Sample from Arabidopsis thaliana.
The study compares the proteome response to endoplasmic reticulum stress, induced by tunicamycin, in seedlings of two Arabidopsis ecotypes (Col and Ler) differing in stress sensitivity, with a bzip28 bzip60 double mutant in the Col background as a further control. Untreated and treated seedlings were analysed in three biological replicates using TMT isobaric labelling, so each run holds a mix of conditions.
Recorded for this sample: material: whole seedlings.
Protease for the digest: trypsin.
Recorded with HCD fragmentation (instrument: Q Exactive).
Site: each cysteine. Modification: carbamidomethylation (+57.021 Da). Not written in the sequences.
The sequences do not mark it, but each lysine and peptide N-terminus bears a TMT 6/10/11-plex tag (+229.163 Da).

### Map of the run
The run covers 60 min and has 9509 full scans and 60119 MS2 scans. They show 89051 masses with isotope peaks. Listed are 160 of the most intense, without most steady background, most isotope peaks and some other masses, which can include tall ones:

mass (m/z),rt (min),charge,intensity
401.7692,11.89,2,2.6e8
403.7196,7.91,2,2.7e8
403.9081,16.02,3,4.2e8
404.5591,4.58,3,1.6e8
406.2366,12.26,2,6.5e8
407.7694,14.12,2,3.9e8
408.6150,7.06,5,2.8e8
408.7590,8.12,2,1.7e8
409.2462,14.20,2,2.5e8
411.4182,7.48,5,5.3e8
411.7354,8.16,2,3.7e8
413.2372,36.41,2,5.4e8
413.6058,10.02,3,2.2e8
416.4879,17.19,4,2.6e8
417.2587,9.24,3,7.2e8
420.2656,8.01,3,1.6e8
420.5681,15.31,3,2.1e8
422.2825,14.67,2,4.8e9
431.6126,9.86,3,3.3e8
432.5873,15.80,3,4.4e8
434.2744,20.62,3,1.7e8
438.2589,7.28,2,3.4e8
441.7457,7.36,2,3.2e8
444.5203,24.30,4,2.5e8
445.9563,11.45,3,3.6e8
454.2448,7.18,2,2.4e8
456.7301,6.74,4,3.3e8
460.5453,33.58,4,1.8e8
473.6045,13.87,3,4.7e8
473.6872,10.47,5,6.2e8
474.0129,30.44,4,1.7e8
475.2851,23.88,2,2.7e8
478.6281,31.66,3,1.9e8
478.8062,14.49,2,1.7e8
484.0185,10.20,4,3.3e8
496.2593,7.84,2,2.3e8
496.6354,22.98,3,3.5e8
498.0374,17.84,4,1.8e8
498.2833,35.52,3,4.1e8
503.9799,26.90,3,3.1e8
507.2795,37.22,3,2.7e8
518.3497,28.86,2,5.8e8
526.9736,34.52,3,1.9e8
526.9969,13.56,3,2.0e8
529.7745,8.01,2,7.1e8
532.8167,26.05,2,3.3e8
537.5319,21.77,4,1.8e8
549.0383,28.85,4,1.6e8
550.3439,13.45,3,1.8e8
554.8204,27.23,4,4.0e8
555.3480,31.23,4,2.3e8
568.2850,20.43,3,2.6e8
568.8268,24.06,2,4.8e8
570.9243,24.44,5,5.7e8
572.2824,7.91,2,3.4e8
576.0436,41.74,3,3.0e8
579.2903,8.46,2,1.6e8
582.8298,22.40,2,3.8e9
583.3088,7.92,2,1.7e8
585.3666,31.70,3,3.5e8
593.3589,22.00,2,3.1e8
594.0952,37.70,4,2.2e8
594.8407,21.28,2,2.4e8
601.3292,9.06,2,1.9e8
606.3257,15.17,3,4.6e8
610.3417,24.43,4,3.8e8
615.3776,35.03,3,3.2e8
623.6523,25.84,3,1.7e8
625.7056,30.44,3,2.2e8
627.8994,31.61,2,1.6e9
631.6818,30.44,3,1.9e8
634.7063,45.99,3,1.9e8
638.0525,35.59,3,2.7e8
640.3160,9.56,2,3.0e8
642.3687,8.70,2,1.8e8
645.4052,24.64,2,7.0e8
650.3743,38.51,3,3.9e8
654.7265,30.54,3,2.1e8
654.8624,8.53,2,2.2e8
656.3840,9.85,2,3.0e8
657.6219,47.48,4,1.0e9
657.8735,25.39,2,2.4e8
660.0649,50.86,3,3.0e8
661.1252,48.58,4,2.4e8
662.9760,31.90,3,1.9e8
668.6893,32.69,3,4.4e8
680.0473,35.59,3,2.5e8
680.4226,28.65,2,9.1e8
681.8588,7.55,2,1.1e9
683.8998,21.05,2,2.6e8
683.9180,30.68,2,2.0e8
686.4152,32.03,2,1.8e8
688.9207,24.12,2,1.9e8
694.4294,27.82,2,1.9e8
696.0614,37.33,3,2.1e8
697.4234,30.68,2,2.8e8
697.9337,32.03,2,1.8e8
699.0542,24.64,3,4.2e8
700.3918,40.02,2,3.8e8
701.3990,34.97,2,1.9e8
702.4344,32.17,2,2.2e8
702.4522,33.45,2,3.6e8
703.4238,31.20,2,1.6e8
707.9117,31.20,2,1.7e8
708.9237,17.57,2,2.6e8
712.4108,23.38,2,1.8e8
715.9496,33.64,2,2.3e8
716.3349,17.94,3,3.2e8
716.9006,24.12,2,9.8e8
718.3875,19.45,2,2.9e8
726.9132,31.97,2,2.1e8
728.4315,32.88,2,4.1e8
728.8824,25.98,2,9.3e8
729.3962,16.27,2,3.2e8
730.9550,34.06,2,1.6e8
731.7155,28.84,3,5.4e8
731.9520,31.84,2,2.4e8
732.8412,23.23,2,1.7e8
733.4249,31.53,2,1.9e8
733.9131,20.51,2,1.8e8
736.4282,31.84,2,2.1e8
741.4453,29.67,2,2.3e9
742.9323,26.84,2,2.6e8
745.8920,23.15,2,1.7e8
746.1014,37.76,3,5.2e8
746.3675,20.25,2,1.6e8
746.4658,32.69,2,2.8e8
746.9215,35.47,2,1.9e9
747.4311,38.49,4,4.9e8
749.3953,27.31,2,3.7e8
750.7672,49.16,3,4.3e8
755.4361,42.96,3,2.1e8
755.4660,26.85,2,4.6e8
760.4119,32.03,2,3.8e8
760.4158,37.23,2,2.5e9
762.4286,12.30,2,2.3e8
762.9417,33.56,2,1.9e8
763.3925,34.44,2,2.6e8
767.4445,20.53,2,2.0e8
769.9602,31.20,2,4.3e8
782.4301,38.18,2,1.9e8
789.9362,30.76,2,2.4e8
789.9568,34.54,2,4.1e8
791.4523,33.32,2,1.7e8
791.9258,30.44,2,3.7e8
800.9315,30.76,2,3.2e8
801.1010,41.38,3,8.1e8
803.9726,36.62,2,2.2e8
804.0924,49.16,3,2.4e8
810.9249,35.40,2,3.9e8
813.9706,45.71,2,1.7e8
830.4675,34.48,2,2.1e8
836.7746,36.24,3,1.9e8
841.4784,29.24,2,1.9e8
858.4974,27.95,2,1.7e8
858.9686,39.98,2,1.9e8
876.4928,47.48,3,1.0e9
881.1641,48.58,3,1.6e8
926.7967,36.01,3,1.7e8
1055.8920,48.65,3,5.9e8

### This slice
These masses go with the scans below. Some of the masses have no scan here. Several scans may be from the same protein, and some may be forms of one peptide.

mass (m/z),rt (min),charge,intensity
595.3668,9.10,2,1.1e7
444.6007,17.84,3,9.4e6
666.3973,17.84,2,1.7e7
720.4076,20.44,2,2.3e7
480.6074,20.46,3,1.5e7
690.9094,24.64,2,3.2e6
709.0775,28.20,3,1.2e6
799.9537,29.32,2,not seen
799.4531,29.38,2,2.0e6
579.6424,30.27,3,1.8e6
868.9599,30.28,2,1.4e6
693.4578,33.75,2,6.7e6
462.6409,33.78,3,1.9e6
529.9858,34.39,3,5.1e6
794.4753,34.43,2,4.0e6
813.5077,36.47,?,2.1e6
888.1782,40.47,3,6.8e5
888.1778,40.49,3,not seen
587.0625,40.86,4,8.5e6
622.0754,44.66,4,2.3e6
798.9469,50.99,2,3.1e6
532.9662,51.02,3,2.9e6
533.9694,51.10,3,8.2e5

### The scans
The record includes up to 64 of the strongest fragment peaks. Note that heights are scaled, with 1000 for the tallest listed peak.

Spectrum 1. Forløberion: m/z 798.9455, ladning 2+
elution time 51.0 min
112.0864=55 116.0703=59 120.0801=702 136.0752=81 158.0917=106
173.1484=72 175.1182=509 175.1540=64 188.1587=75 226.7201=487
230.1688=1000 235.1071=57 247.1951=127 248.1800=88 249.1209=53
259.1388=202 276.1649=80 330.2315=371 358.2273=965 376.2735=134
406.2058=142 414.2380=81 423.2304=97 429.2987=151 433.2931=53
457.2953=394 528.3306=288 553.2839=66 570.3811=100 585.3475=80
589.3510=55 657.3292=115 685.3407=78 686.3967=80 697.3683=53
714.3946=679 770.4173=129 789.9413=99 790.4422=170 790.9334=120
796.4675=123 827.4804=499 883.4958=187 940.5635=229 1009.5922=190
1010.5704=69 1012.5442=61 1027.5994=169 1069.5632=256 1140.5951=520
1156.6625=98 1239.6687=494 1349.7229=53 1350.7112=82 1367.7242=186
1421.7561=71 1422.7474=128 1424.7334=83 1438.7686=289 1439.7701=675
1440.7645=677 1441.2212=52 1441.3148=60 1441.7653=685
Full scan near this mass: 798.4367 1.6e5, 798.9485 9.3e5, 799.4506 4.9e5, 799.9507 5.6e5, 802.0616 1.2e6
Matched peaks:
175.1182 y1
276.1649 y2
423.2304 y3
657.3292 y5
770.4173 y6
883.4958 y7
1012.5442 y8
1069.5632 y9
1140.5951 y10
1239.6687 y11
358.2273 b1
457.2953 b2
528.3306 b3
585.3475 b4
714.3946 b5
827.4804 b6
940.5635 b7
1027.5994 b8
158.0917 y1-17
259.1388 y2-17
406.2058 y3-17
697.3683 b5-17
1009.5922 b8-18
1010.5704 b8-17
1156.6625 b9-18
330.2315 a1
429.2987 a2
686.3967 a5
789.9413 precursor-18^2+
790.4422 precursor-17^2+
235.1071 internal-SF
249.1209 internal-FT
112.0864 imm(R-17)
120.0801 imm(F)
230.1688 intact tag
790.9334 precursor-17^2+ M+1
Best match: QVAGEILSFFTR - 0.99

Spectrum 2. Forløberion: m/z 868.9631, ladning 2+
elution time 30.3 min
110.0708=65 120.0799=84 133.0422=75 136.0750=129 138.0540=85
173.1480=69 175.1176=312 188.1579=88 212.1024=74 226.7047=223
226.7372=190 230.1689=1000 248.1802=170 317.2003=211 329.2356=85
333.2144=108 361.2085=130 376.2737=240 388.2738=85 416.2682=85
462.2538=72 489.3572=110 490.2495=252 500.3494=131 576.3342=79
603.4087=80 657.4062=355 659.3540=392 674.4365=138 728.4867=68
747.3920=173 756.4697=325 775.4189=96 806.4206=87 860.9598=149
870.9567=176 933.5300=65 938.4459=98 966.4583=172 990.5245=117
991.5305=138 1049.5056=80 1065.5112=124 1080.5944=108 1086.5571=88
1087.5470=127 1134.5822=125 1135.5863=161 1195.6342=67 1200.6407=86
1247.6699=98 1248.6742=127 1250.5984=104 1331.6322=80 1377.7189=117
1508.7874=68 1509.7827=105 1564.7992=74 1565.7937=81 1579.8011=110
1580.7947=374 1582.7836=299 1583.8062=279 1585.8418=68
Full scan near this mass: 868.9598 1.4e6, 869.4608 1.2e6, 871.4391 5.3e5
Matched peaks:
175.1176 y1
990.5245 y9
1134.5822 y11
1247.6699 y12
361.2085 b1
490.2495 b2
747.3920 b5
333.2144 a1
462.2538 a2
136.0750 imm(Y)
230.1689 intact tag
991.5305 y9 M+1
1135.5863 y11 M+1
1248.6742 y12 M+1
Best match: MEIGSPNAGLLYSR - 0.90

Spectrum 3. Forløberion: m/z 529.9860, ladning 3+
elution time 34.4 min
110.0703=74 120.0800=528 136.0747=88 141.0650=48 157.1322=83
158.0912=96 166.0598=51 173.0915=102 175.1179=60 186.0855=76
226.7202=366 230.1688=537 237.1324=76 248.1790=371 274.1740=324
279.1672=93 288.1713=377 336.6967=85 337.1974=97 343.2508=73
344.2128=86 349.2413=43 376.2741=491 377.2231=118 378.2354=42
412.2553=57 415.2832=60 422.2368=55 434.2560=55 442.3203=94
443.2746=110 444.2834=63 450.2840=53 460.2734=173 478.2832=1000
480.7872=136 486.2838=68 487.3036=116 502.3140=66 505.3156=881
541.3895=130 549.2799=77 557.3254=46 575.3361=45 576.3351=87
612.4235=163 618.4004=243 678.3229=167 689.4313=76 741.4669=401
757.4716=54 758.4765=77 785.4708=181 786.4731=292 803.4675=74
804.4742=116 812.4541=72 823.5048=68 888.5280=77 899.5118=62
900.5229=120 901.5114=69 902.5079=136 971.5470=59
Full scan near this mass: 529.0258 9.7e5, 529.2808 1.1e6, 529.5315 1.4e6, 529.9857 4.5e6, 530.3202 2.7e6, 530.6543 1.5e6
Matched peaks:
376.2741 y1
505.3156 y2
618.4004 y3
689.4313 y4
478.2832 b2
575.3361 b3
785.4708 b5
899.5118 b6
487.3036 y2-18
460.2734 b2-18
557.3254 b3-18
349.2413 a1
450.2840 a2
757.4716 a5
158.0912 internal-NA-28
186.0855 internal-NA
412.2553 internal-LNAI
422.2368 internal-PPLN
120.0800 imm(F)
230.1688 intact tag
Best match: FTPPLNAIEK - 0.99

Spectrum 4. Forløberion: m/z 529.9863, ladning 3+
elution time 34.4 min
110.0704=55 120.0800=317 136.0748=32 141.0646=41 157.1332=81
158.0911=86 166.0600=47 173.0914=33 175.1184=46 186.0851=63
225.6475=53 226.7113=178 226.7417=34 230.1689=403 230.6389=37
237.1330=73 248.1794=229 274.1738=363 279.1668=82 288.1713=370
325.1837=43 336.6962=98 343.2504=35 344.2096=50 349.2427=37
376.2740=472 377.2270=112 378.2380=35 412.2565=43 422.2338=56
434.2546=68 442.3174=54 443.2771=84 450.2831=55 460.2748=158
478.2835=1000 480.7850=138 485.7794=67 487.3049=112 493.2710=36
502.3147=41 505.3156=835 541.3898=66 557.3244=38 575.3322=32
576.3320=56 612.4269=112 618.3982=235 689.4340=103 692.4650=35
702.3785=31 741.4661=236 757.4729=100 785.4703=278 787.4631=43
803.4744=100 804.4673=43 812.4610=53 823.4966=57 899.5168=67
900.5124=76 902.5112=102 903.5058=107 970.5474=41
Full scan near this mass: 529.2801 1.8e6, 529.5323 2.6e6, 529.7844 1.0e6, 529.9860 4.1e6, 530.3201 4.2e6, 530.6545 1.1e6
Same precursor as scan 3 and at about the same time. The peaks in common include that scan's b2, b3, b5, b6, y1, y2, y3 and y4.
Matched peaks:
376.2740 y1
505.3156 y2
618.3982 y3
689.4340 y4
803.4744 y5
478.2835 b2
575.3322 b3
785.4703 b5
899.5168 b6
970.5474 b7
487.3049 y2-18
460.2748 b2-18
557.3244 b3-18
349.2427 a1
450.2831 a2
757.4729 a5
158.0911 internal-NA-28
186.0851 internal-NA
325.1837 internal-PLN
412.2565 internal-LNAI
422.2338 internal-PPLN
493.2710 internal-PPLNA
120.0800 imm(F)
230.1689 intact tag
804.4673 y5 M+1
900.5124 b6 M+1
Best match: FTPPLNAIEK - 0.99

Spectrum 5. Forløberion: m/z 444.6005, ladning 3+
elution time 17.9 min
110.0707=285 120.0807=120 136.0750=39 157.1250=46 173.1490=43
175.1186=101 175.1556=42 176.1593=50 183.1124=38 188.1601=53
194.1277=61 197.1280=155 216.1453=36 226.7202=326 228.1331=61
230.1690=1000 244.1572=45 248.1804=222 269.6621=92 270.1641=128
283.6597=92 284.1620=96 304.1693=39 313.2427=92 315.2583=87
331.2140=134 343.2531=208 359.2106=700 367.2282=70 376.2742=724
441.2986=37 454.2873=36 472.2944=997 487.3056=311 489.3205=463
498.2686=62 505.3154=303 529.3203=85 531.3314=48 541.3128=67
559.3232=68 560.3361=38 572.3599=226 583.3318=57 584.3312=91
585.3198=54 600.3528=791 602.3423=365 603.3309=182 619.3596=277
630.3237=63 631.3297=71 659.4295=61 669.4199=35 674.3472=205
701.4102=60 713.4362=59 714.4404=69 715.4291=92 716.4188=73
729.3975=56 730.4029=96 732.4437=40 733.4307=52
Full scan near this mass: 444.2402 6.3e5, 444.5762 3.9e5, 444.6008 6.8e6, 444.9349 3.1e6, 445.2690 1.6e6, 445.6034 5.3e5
Matched peaks:
376.2742 y1
505.3154 y2
619.3596 y3
732.4437 y4
359.2106 b1
472.2944 b2
600.3528 b3
713.4362 b4
487.3056 y2-18
244.1572 y2-18^2+
714.4404 y4-18
454.2873 b2-18
583.3318 b3-17
331.2140 a1
572.3599 a3
228.1331 internal-LN
230.1690 intact tag
Best match: ELQLNEK - 0.99

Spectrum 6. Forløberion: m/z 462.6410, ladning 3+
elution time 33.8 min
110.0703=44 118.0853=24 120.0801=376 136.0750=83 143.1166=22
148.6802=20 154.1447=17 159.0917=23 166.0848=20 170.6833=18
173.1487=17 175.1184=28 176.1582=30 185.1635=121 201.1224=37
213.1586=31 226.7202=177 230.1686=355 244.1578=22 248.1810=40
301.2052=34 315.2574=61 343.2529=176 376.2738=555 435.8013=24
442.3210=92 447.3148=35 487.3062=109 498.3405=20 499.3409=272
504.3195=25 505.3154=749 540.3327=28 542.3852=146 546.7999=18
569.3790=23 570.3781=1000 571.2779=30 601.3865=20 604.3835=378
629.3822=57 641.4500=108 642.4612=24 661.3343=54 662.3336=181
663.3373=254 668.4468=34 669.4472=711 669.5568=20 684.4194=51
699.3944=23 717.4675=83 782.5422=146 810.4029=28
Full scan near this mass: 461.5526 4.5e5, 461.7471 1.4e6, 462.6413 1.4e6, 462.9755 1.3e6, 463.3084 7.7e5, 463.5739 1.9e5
Matched peaks:
376.2738 y1
505.3154 y2
604.3835 y3
717.4675 y4
343.2529 b1
442.3210 b2
499.3409 b3
570.3781 b4
669.4472 b5
487.3062 y2-18
244.1578 y2-18^2+
315.2574 a1
542.3852 a4
641.4500 a5
185.1635 internal-VL-28
213.1586 internal-VL
230.1686 intact tag
642.4612 a5 M+1
Best match: IVGAVLVEK - 0.99

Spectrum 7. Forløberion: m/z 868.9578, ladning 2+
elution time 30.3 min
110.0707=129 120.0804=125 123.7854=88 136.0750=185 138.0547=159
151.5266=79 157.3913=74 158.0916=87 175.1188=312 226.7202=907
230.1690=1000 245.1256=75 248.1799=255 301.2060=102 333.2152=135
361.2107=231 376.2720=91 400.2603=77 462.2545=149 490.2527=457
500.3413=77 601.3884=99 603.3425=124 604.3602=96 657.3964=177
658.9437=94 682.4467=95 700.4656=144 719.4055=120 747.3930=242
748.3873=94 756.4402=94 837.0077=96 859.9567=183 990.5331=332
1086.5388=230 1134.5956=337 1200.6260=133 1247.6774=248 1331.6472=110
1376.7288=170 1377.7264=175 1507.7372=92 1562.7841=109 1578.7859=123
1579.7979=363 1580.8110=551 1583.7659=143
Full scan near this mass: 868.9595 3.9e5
Same precursor as scan 2 and at about the same time. The peaks in common include that scan's b1, b2, b5, y1, y9, y11 and y12.
Matched peaks:
175.1188 y1
990.5331 y9
1134.5956 y11
1247.6774 y12
1376.7288 y13
361.2107 b1
490.2527 b2
603.3425 b3
747.3930 b5
1086.5388 b9
1562.7841 b13
158.0916 y1-17
245.1256 y2-17
333.2152 a1
462.2545 a2
719.4055 a5
859.9567 precursor-18^2+
136.0750 imm(Y)
230.1690 intact tag
748.3873 b5 M+1
1377.7264 y13 M+1
Best match: MEIGSPNAGLLYSR - 0.90

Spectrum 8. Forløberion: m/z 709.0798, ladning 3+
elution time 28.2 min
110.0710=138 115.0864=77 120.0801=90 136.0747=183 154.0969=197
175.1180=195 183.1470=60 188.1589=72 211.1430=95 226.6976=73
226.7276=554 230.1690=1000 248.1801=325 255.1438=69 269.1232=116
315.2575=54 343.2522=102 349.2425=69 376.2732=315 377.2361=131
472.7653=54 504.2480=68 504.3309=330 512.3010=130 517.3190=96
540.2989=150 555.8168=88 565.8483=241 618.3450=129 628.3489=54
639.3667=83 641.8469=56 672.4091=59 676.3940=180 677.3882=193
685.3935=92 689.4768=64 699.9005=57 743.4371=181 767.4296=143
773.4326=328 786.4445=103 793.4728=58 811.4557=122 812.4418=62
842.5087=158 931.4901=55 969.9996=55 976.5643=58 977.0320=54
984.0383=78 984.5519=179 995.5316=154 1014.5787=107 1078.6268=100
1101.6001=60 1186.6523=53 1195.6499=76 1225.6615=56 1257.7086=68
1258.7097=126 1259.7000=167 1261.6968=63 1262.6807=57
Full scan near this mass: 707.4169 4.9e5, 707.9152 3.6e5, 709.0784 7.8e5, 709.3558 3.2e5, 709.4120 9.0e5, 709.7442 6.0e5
Matched peaks:
376.2732 y1
504.3309 y3
773.4326 y6
565.8483 y7^2+
793.4728 y11^2+
377.2361 b1
540.2989 b2
639.3667 b3
767.4296 b4
995.5316 b6
811.4557 b10^2+
349.2425 a1
512.3010 a2
120.0801 imm(F)
136.0747 imm(Y)
230.1690 intact tag
Best match: FYVQIDKPGDGAK - 0.99

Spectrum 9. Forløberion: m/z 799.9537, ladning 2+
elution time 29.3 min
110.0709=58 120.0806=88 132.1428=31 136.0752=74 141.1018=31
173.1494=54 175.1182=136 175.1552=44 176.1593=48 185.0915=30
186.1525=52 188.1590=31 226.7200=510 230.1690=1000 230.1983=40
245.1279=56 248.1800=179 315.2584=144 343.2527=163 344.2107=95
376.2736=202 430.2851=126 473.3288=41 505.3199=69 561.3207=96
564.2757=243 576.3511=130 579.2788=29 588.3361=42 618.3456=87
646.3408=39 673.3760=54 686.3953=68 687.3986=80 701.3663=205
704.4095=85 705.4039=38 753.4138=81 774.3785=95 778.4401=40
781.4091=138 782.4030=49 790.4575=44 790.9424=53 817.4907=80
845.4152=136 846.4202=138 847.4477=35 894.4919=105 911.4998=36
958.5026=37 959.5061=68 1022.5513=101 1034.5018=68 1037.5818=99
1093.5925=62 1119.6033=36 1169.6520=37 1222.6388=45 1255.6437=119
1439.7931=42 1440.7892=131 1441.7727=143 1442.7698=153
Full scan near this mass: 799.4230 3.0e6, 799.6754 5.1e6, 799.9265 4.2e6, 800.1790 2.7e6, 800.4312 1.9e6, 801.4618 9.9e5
Matched peaks:
376.2736 y1
505.3199 y2
576.3511 y3
704.4095 y4
817.4907 y5
1037.5818 y7
1255.6437 y9
343.2527 b1
430.2851 b2
561.3207 b3
618.3456 b4
781.4091 b5
894.4919 b6
1022.5513 b7
1093.5925 b8
1222.6388 b9
686.3953 y4-18
315.2584 a1
753.4138 a5
790.4575 precursor-18^2+
790.9424 precursor-17^2+
136.0752 imm(Y)
230.1690 intact tag
687.3986 y4-18 M+1
705.4039 y4 M+1
782.4030 b5 M+1
Best match: LSMGYLQAEK at M+1 - 0.99

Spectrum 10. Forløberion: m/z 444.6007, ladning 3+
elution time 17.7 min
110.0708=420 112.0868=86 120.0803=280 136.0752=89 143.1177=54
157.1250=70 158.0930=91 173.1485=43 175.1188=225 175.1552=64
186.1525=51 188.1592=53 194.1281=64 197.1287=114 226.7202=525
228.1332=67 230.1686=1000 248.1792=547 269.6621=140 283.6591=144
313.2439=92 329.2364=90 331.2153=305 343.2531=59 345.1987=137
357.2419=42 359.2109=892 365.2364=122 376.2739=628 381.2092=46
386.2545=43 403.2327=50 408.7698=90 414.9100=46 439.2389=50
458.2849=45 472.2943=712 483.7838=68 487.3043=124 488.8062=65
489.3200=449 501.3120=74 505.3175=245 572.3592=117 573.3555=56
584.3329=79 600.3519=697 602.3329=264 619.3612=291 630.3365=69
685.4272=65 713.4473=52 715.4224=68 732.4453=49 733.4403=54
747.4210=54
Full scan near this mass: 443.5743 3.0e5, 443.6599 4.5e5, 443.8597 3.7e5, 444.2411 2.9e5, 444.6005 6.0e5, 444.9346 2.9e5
The same precursor as scan 5 and at about the same time. Shared peaks include that scan's b1, b2, b3, b4, y1, y2, y3 and y4.
Matched peaks:
376.2739 y1
505.3175 y2
619.3612 y3
732.4453 y4
487.3043 y6^2+
359.2109 b1
472.2943 b2
600.3519 b3
713.4473 b4
602.3329 y3-17
715.4224 y4-17
331.2153 a1
572.3592 a3
228.1332 internal-LN
230.1686 intact tag
573.3555 a3 M+1
Best match: ELQLNEK - 0.99

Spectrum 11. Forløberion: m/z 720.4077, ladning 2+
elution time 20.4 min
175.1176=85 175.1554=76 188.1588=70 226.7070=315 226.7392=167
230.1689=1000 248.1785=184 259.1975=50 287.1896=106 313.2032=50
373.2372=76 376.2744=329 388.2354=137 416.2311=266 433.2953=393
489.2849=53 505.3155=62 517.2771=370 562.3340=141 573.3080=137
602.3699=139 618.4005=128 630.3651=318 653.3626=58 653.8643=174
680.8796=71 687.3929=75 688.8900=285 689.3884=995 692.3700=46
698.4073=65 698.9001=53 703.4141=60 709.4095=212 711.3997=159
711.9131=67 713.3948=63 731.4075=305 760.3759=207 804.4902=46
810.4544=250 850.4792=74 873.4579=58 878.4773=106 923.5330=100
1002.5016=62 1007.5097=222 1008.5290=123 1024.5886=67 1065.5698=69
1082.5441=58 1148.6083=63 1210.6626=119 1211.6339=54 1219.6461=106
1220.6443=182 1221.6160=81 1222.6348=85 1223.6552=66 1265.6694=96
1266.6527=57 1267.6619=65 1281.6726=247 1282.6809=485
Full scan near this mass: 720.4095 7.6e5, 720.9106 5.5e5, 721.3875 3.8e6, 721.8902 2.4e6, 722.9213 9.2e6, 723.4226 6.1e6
Matched peaks:
376.2744 y1
433.2953 y2
562.3340 y3
709.4095 y4
810.4544 y5
923.5330 y6
1024.5886 y7
287.1896 b1
416.2311 b2
517.2771 b3
630.3651 b4
731.4075 b5
878.4773 b6
1007.5097 b7
692.3700 y4-17
713.3948 b5-18
259.1975 a1
388.2354 a2
489.2849 a3
602.3699 a4
703.4141 a5
850.4792 a6
711.3997 precursor-18^2+
230.1689 intact tag
711.9131 precursor-18^2+ M+1
1008.5290 b7 M+1
Best match: GETITFEGK - 0.99

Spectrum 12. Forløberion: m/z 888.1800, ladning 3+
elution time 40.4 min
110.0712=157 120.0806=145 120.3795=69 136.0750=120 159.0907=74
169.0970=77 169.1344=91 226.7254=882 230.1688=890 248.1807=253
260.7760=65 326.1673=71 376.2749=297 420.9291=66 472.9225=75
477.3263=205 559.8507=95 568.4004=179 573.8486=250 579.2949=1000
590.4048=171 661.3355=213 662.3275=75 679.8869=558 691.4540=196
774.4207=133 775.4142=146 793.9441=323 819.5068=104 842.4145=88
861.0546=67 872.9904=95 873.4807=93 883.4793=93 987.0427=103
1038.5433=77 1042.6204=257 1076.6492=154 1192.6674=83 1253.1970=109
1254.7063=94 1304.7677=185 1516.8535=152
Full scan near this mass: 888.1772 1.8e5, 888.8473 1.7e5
Matched peaks:
376.2749 y1
477.3263 y2
590.4048 y3
691.4540 y4
819.5068 y5
1076.6492 y8
1304.7677 y10
1516.8535 y12
1042.6204 y15^2+
579.2949 b3
573.8486 b6^2+
679.8869 b8^2+
793.9441 b10^2+
872.9904 b12^2+
326.1673 internal-DPI
568.4004 internal-PIK
120.0806 imm(F)
230.1688 intact tag
873.4807 b12^2+ M+1
Best match: SFDPIKPDIDSAVQTLTK - 0.99

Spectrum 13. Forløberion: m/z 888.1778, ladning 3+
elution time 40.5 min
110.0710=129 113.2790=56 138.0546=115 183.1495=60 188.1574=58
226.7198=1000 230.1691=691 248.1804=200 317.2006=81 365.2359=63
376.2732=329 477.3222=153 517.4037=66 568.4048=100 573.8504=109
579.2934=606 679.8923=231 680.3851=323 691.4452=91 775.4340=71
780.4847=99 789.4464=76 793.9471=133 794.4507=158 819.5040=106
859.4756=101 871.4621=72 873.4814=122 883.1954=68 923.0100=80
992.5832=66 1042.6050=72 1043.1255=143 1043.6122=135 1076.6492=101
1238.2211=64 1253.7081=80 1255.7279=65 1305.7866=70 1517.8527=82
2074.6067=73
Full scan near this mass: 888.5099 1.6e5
Same precursor as scan 12 and at about the same time. Recurring here: scan 12's b8^2+, b10^2+, y1, y2, y4, y5, y8 and y15^2+.
Matched peaks:
376.2732 y1
477.3222 y2
691.4452 y4
819.5040 y5
1076.6492 y8
1042.6050 y15^2+
317.2006 b1
579.2934 b3
789.4464 b5
573.8504 b6^2+
679.8923 b8^2+
793.9471 b10^2+
568.4048 internal-PIK
780.4847 internal-PIKPD
230.1691 intact tag
680.3851 b8^2+ M+1
794.4507 b10^2+ M+1
Best match: SFDPIKPDIDSAVQTLTK - 0.99

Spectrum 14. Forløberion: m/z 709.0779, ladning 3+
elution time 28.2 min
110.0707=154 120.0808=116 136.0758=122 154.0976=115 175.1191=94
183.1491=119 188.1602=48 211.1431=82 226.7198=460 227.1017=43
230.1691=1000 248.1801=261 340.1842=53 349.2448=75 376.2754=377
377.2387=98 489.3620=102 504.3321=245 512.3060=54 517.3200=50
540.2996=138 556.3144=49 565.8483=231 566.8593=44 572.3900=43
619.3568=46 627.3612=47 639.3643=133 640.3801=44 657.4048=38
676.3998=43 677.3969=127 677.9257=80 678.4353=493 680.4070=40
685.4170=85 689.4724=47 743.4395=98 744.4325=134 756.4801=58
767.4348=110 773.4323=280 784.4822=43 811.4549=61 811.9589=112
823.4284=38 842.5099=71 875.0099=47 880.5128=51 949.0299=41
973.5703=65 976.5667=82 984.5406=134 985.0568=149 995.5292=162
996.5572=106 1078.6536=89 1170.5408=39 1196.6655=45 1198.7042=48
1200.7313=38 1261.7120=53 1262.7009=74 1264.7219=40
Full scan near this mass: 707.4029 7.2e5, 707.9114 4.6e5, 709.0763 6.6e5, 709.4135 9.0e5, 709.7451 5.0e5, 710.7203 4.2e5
Same precursor as scan 8 and at about the same time. The peaks in common include that scan's b3, b4, b6, b10^2+, y1, y3, y6 and y7^2+.
Matched peaks:
376.2754 y1
504.3321 y3
619.3568 y4
773.4323 y6
565.8483 y7^2+
875.0099 y12^2+
377.2387 b1
540.2996 b2
639.3643 b3
767.4348 b4
880.5128 b5
995.5292 b6
811.4549 b10^2+
349.2448 a1
512.3060 a2
627.3612 internal-DKPG
120.0808 imm(F)
136.0758 imm(Y)
230.1691 intact tag
811.9589 b10^2+ M+1
Best match: FYVQIDKPGDGAK - 0.99

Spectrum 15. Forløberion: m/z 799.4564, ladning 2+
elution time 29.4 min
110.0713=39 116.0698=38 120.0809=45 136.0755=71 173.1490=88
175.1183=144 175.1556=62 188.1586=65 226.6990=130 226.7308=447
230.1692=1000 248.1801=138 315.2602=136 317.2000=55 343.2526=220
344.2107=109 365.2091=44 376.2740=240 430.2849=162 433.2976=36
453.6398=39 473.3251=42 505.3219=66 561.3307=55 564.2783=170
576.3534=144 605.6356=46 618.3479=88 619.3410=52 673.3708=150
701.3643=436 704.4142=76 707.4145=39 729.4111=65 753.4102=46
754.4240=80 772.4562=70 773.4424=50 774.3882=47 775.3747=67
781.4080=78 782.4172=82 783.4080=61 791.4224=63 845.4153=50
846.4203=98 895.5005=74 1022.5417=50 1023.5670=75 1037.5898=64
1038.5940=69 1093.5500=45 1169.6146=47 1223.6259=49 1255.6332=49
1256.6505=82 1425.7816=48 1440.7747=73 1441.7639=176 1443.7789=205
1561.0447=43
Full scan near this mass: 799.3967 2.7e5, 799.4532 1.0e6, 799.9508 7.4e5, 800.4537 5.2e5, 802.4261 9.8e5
Matched peaks:
376.2740 y1
505.3219 y2
576.3534 y3
704.4142 y4
1037.5898 y7
1255.6332 y9
343.2526 b1
430.2849 b2
561.3307 b3
618.3479 b4
781.4080 b5
1022.5417 b7
315.2602 a1
753.4102 a5
136.0755 imm(Y)
230.1692 intact tag
619.3410 b4 M+1
1038.5940 y7 M+1
Best match: LSMGYLQAEK - 0.90

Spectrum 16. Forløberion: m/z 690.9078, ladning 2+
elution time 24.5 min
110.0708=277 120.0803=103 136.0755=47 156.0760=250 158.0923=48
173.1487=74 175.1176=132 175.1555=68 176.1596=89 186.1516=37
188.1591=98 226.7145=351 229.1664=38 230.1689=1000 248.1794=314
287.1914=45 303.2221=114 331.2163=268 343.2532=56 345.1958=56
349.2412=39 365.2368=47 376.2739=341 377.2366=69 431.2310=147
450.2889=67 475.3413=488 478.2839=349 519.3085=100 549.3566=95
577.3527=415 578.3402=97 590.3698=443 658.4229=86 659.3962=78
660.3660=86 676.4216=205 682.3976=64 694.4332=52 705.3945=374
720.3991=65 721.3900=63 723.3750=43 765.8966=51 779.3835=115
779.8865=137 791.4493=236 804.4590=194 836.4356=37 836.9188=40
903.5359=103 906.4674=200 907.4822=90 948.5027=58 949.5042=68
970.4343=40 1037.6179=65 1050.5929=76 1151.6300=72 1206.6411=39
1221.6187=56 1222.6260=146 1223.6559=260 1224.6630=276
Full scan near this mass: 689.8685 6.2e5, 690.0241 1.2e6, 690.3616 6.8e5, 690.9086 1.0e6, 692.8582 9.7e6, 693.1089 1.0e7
Matched peaks:
376.2739 y1
475.3413 y2
590.3698 y3
705.3945 y4
804.4590 y5
903.5359 y6
1050.5929 y7
331.2163 b1
478.2839 b2
577.3527 b3
676.4216 b4
791.4493 b5
906.4674 b6
303.2221 a1
450.2889 a2
549.3566 a3
682.3976 precursor-17^2+
120.0803 imm(F)
230.1689 intact tag
907.4822 b6 M+1
Best match: TFVVDDVK - 0.99

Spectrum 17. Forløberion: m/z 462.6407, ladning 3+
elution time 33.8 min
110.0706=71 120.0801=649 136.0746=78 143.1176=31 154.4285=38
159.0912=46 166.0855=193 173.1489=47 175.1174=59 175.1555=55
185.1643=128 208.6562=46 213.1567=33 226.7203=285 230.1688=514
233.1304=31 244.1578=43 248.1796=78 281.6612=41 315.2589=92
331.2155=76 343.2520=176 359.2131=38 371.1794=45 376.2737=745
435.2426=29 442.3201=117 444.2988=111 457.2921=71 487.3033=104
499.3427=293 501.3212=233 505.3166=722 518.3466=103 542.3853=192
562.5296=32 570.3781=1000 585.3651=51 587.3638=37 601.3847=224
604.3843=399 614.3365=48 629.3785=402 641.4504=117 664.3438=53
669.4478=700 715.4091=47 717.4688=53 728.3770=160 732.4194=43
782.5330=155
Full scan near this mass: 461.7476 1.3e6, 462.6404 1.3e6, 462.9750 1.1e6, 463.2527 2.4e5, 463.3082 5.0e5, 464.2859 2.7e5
The same precursor as scan 6 and at about the same time. The peaks in common include that scan's b2, b3, b4, b5, y1, y2, y3 and y4.
Matched peaks:
376.2737 y1
505.3166 y2
604.3843 y3
717.4688 y4
343.2520 b1
442.3201 b2
499.3427 b3
570.3781 b4
669.4478 b5
782.5330 b6
487.3033 y2-18
244.1578 y2-18^2+
587.3638 y3-17
315.2589 a1
542.3853 a4
641.4504 a5
185.1643 internal-VL-28
213.1567 internal-VL
230.1688 intact tag
Best match: IVGAVLVEK - 0.99

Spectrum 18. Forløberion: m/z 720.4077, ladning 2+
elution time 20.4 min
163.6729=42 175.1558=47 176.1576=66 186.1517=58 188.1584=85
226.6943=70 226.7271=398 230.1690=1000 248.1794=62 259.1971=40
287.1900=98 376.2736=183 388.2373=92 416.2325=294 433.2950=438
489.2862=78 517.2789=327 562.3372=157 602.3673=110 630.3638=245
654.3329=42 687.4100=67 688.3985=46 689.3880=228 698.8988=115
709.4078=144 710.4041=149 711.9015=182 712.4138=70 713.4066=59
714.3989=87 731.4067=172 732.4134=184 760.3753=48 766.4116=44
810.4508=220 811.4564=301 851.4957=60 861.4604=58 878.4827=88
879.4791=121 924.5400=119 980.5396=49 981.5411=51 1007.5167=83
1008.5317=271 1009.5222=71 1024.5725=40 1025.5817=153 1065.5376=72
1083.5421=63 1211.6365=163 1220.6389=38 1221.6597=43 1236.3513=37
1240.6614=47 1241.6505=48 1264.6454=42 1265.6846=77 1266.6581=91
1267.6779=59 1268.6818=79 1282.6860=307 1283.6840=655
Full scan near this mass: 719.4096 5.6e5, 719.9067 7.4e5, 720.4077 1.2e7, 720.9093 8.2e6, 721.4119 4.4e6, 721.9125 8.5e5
The same precursor as scan 11 and at about the same time. Recurring here: that scan's b6, b7, y1, y2, y3, y4, y5 and y7.
Matched peaks:
376.2736 y1
433.2950 y2
562.3372 y3
709.4078 y4
810.4508 y5
1024.5725 y7
287.1900 b1
416.2325 b2
517.2789 b3
630.3638 b4
731.4067 b5
878.4827 b6
1007.5167 b7
713.4066 b5-18
259.1971 a1
388.2373 a2
489.2862 a3
602.3673 a4
711.9015 precursor-17^2+
230.1690 intact tag
712.4138 precursor-17^2+ M+1
Best match: GETITFEGK - 0.99

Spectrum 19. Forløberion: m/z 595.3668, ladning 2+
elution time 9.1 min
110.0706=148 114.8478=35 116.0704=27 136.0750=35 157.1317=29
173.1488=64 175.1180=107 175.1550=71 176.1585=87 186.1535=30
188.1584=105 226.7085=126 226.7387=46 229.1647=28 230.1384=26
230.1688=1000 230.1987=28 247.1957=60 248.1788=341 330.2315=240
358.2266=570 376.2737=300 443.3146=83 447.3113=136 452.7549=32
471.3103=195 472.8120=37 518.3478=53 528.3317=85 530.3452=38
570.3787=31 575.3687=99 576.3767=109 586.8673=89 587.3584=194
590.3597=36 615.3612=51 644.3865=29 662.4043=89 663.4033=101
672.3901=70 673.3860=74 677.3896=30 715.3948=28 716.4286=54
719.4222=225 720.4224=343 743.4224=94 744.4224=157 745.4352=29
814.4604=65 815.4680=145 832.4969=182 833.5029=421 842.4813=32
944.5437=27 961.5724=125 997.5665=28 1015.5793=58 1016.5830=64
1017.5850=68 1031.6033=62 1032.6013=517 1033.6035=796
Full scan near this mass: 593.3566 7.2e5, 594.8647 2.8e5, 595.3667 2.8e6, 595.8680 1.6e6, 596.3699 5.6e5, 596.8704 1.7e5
Matched peaks:
376.2737 y1
447.3113 y2
518.3478 y3
575.3687 y4
662.4043 y5
719.4222 y6
358.2266 b1
471.3103 b2
528.3317 b3
615.3612 b4
672.3901 b5
743.4224 b6
814.4604 b7
644.3865 y5-18
330.2315 a1
443.3146 a2
230.1688 intact tag
Best match: QLGSGAAK - 0.99

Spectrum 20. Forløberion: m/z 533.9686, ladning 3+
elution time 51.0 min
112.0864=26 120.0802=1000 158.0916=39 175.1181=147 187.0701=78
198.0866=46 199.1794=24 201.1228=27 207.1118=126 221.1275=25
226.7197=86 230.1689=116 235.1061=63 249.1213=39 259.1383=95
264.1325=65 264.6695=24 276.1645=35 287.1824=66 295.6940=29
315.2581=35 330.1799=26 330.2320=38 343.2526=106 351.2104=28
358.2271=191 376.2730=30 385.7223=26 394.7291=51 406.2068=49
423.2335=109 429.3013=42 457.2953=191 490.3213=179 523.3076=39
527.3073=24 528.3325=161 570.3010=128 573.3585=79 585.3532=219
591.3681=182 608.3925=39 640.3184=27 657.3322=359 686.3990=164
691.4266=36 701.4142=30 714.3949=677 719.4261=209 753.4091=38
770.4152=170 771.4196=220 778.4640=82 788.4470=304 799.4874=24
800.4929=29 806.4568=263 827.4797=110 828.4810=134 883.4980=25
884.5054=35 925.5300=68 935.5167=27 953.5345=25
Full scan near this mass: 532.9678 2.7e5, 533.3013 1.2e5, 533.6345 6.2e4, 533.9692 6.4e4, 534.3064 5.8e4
Matched peaks:
175.1181 y1
276.1645 y2
423.2335 y3
570.3010 y4
657.3322 y5
770.4152 y6
883.4980 y7
358.2271 b1
457.2953 b2
528.3325 b3
585.3532 b4
714.3949 b5
827.4797 b6
158.0916 y1-17
259.1383 y2-17
406.2068 y3-17
330.2320 a1
429.3013 a2
686.3990 a5
799.4874 a6
187.0701 internal-GE
201.1228 internal-LS
207.1118 internal-SF-28
221.1275 internal-FT-28
235.1061 internal-SF
249.1213 internal-FT
112.0864 imm(R-17)
120.0802 imm(F)
230.1689 intact tag
771.4196 y6 M+1
800.4929 a6 M+1
828.4810 b6 M+1
884.5054 y7 M+1
Best match: QVAGEILSFFTR at M+3 - 0.99

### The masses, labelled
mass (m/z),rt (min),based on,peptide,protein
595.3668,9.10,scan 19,QLGSGAAK,At4g27230
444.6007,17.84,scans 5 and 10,ELQLNEK,alpha-mannosidase (A0A7G2EPI2)
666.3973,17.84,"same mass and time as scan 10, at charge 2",ELQLNEK,alpha-mannosidase (A0A7G2EPI2)
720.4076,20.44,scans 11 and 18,GETITFEGK,alpha-mannosidase (A0A7G2EPI2)
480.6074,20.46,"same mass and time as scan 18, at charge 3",GETITFEGK,alpha-mannosidase (A0A7G2EPI2)
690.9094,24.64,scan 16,TFVVDDVK,alpha-mannosidase (A0A7G2EPI2) (or a close relative)
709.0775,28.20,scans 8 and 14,FYVQIDKPGDGAK,alpha-mannosidase (A0A7G2EPI2)
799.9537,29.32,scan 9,LSMGYLQAEK at M+1,alpha-mannosidase (A0A7G2EPI2)
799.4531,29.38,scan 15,LSMGYLQAEK,alpha-mannosidase (A0A7G2EPI2)
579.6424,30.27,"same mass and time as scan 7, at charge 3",MEIGSPNAGLLYSR,HAG2
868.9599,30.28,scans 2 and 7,MEIGSPNAGLLYSR,HAG2
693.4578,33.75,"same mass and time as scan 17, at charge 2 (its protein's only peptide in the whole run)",IVGAVLVEK,CDA1 (rests on one peptide)
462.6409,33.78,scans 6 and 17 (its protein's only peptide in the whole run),IVGAVLVEK,CDA1 (rests on one peptide)
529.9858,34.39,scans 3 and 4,FTPPLNAIEK,HAG2
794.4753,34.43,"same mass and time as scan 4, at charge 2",FTPPLNAIEK,HAG2
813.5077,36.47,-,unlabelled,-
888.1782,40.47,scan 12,SFDPIKPDIDSAVQTLTK,HAG2
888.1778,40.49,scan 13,SFDPIKPDIDSAVQTLTK,HAG2
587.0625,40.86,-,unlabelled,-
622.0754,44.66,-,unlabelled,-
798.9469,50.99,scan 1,QVAGEILSFFTR,alpha-mannosidase (A0A7G2EPI2)
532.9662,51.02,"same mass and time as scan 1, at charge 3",QVAGEILSFFTR,alpha-mannosidase (A0A7G2EPI2)
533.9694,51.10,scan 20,QVAGEILSFFTR at M+3,alpha-mannosidase (A0A7G2EPI2)

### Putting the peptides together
- Scans 1, 5, 8, 9, 10, 11, 14, 15, 16, 18 and 20: 6 peptides of alpha-mannosidase (AT9943_LOCUS12136, A0A7G2EPI2). These scans cover residues 117-124, 129-140, 149-157, 248-254, 754-763 and 1163-1175 of its 1357 residues. 1 of the peptides could also come from a close relative.
- Scans 2, 3, 4, 7, 12 and 13: 3 peptides of Histone acetyltransferase type B catalytic subunit (HAG2, Q9FJT8). These scans cover residues 172-185, 303-320 and 332-341 of its 467 residues.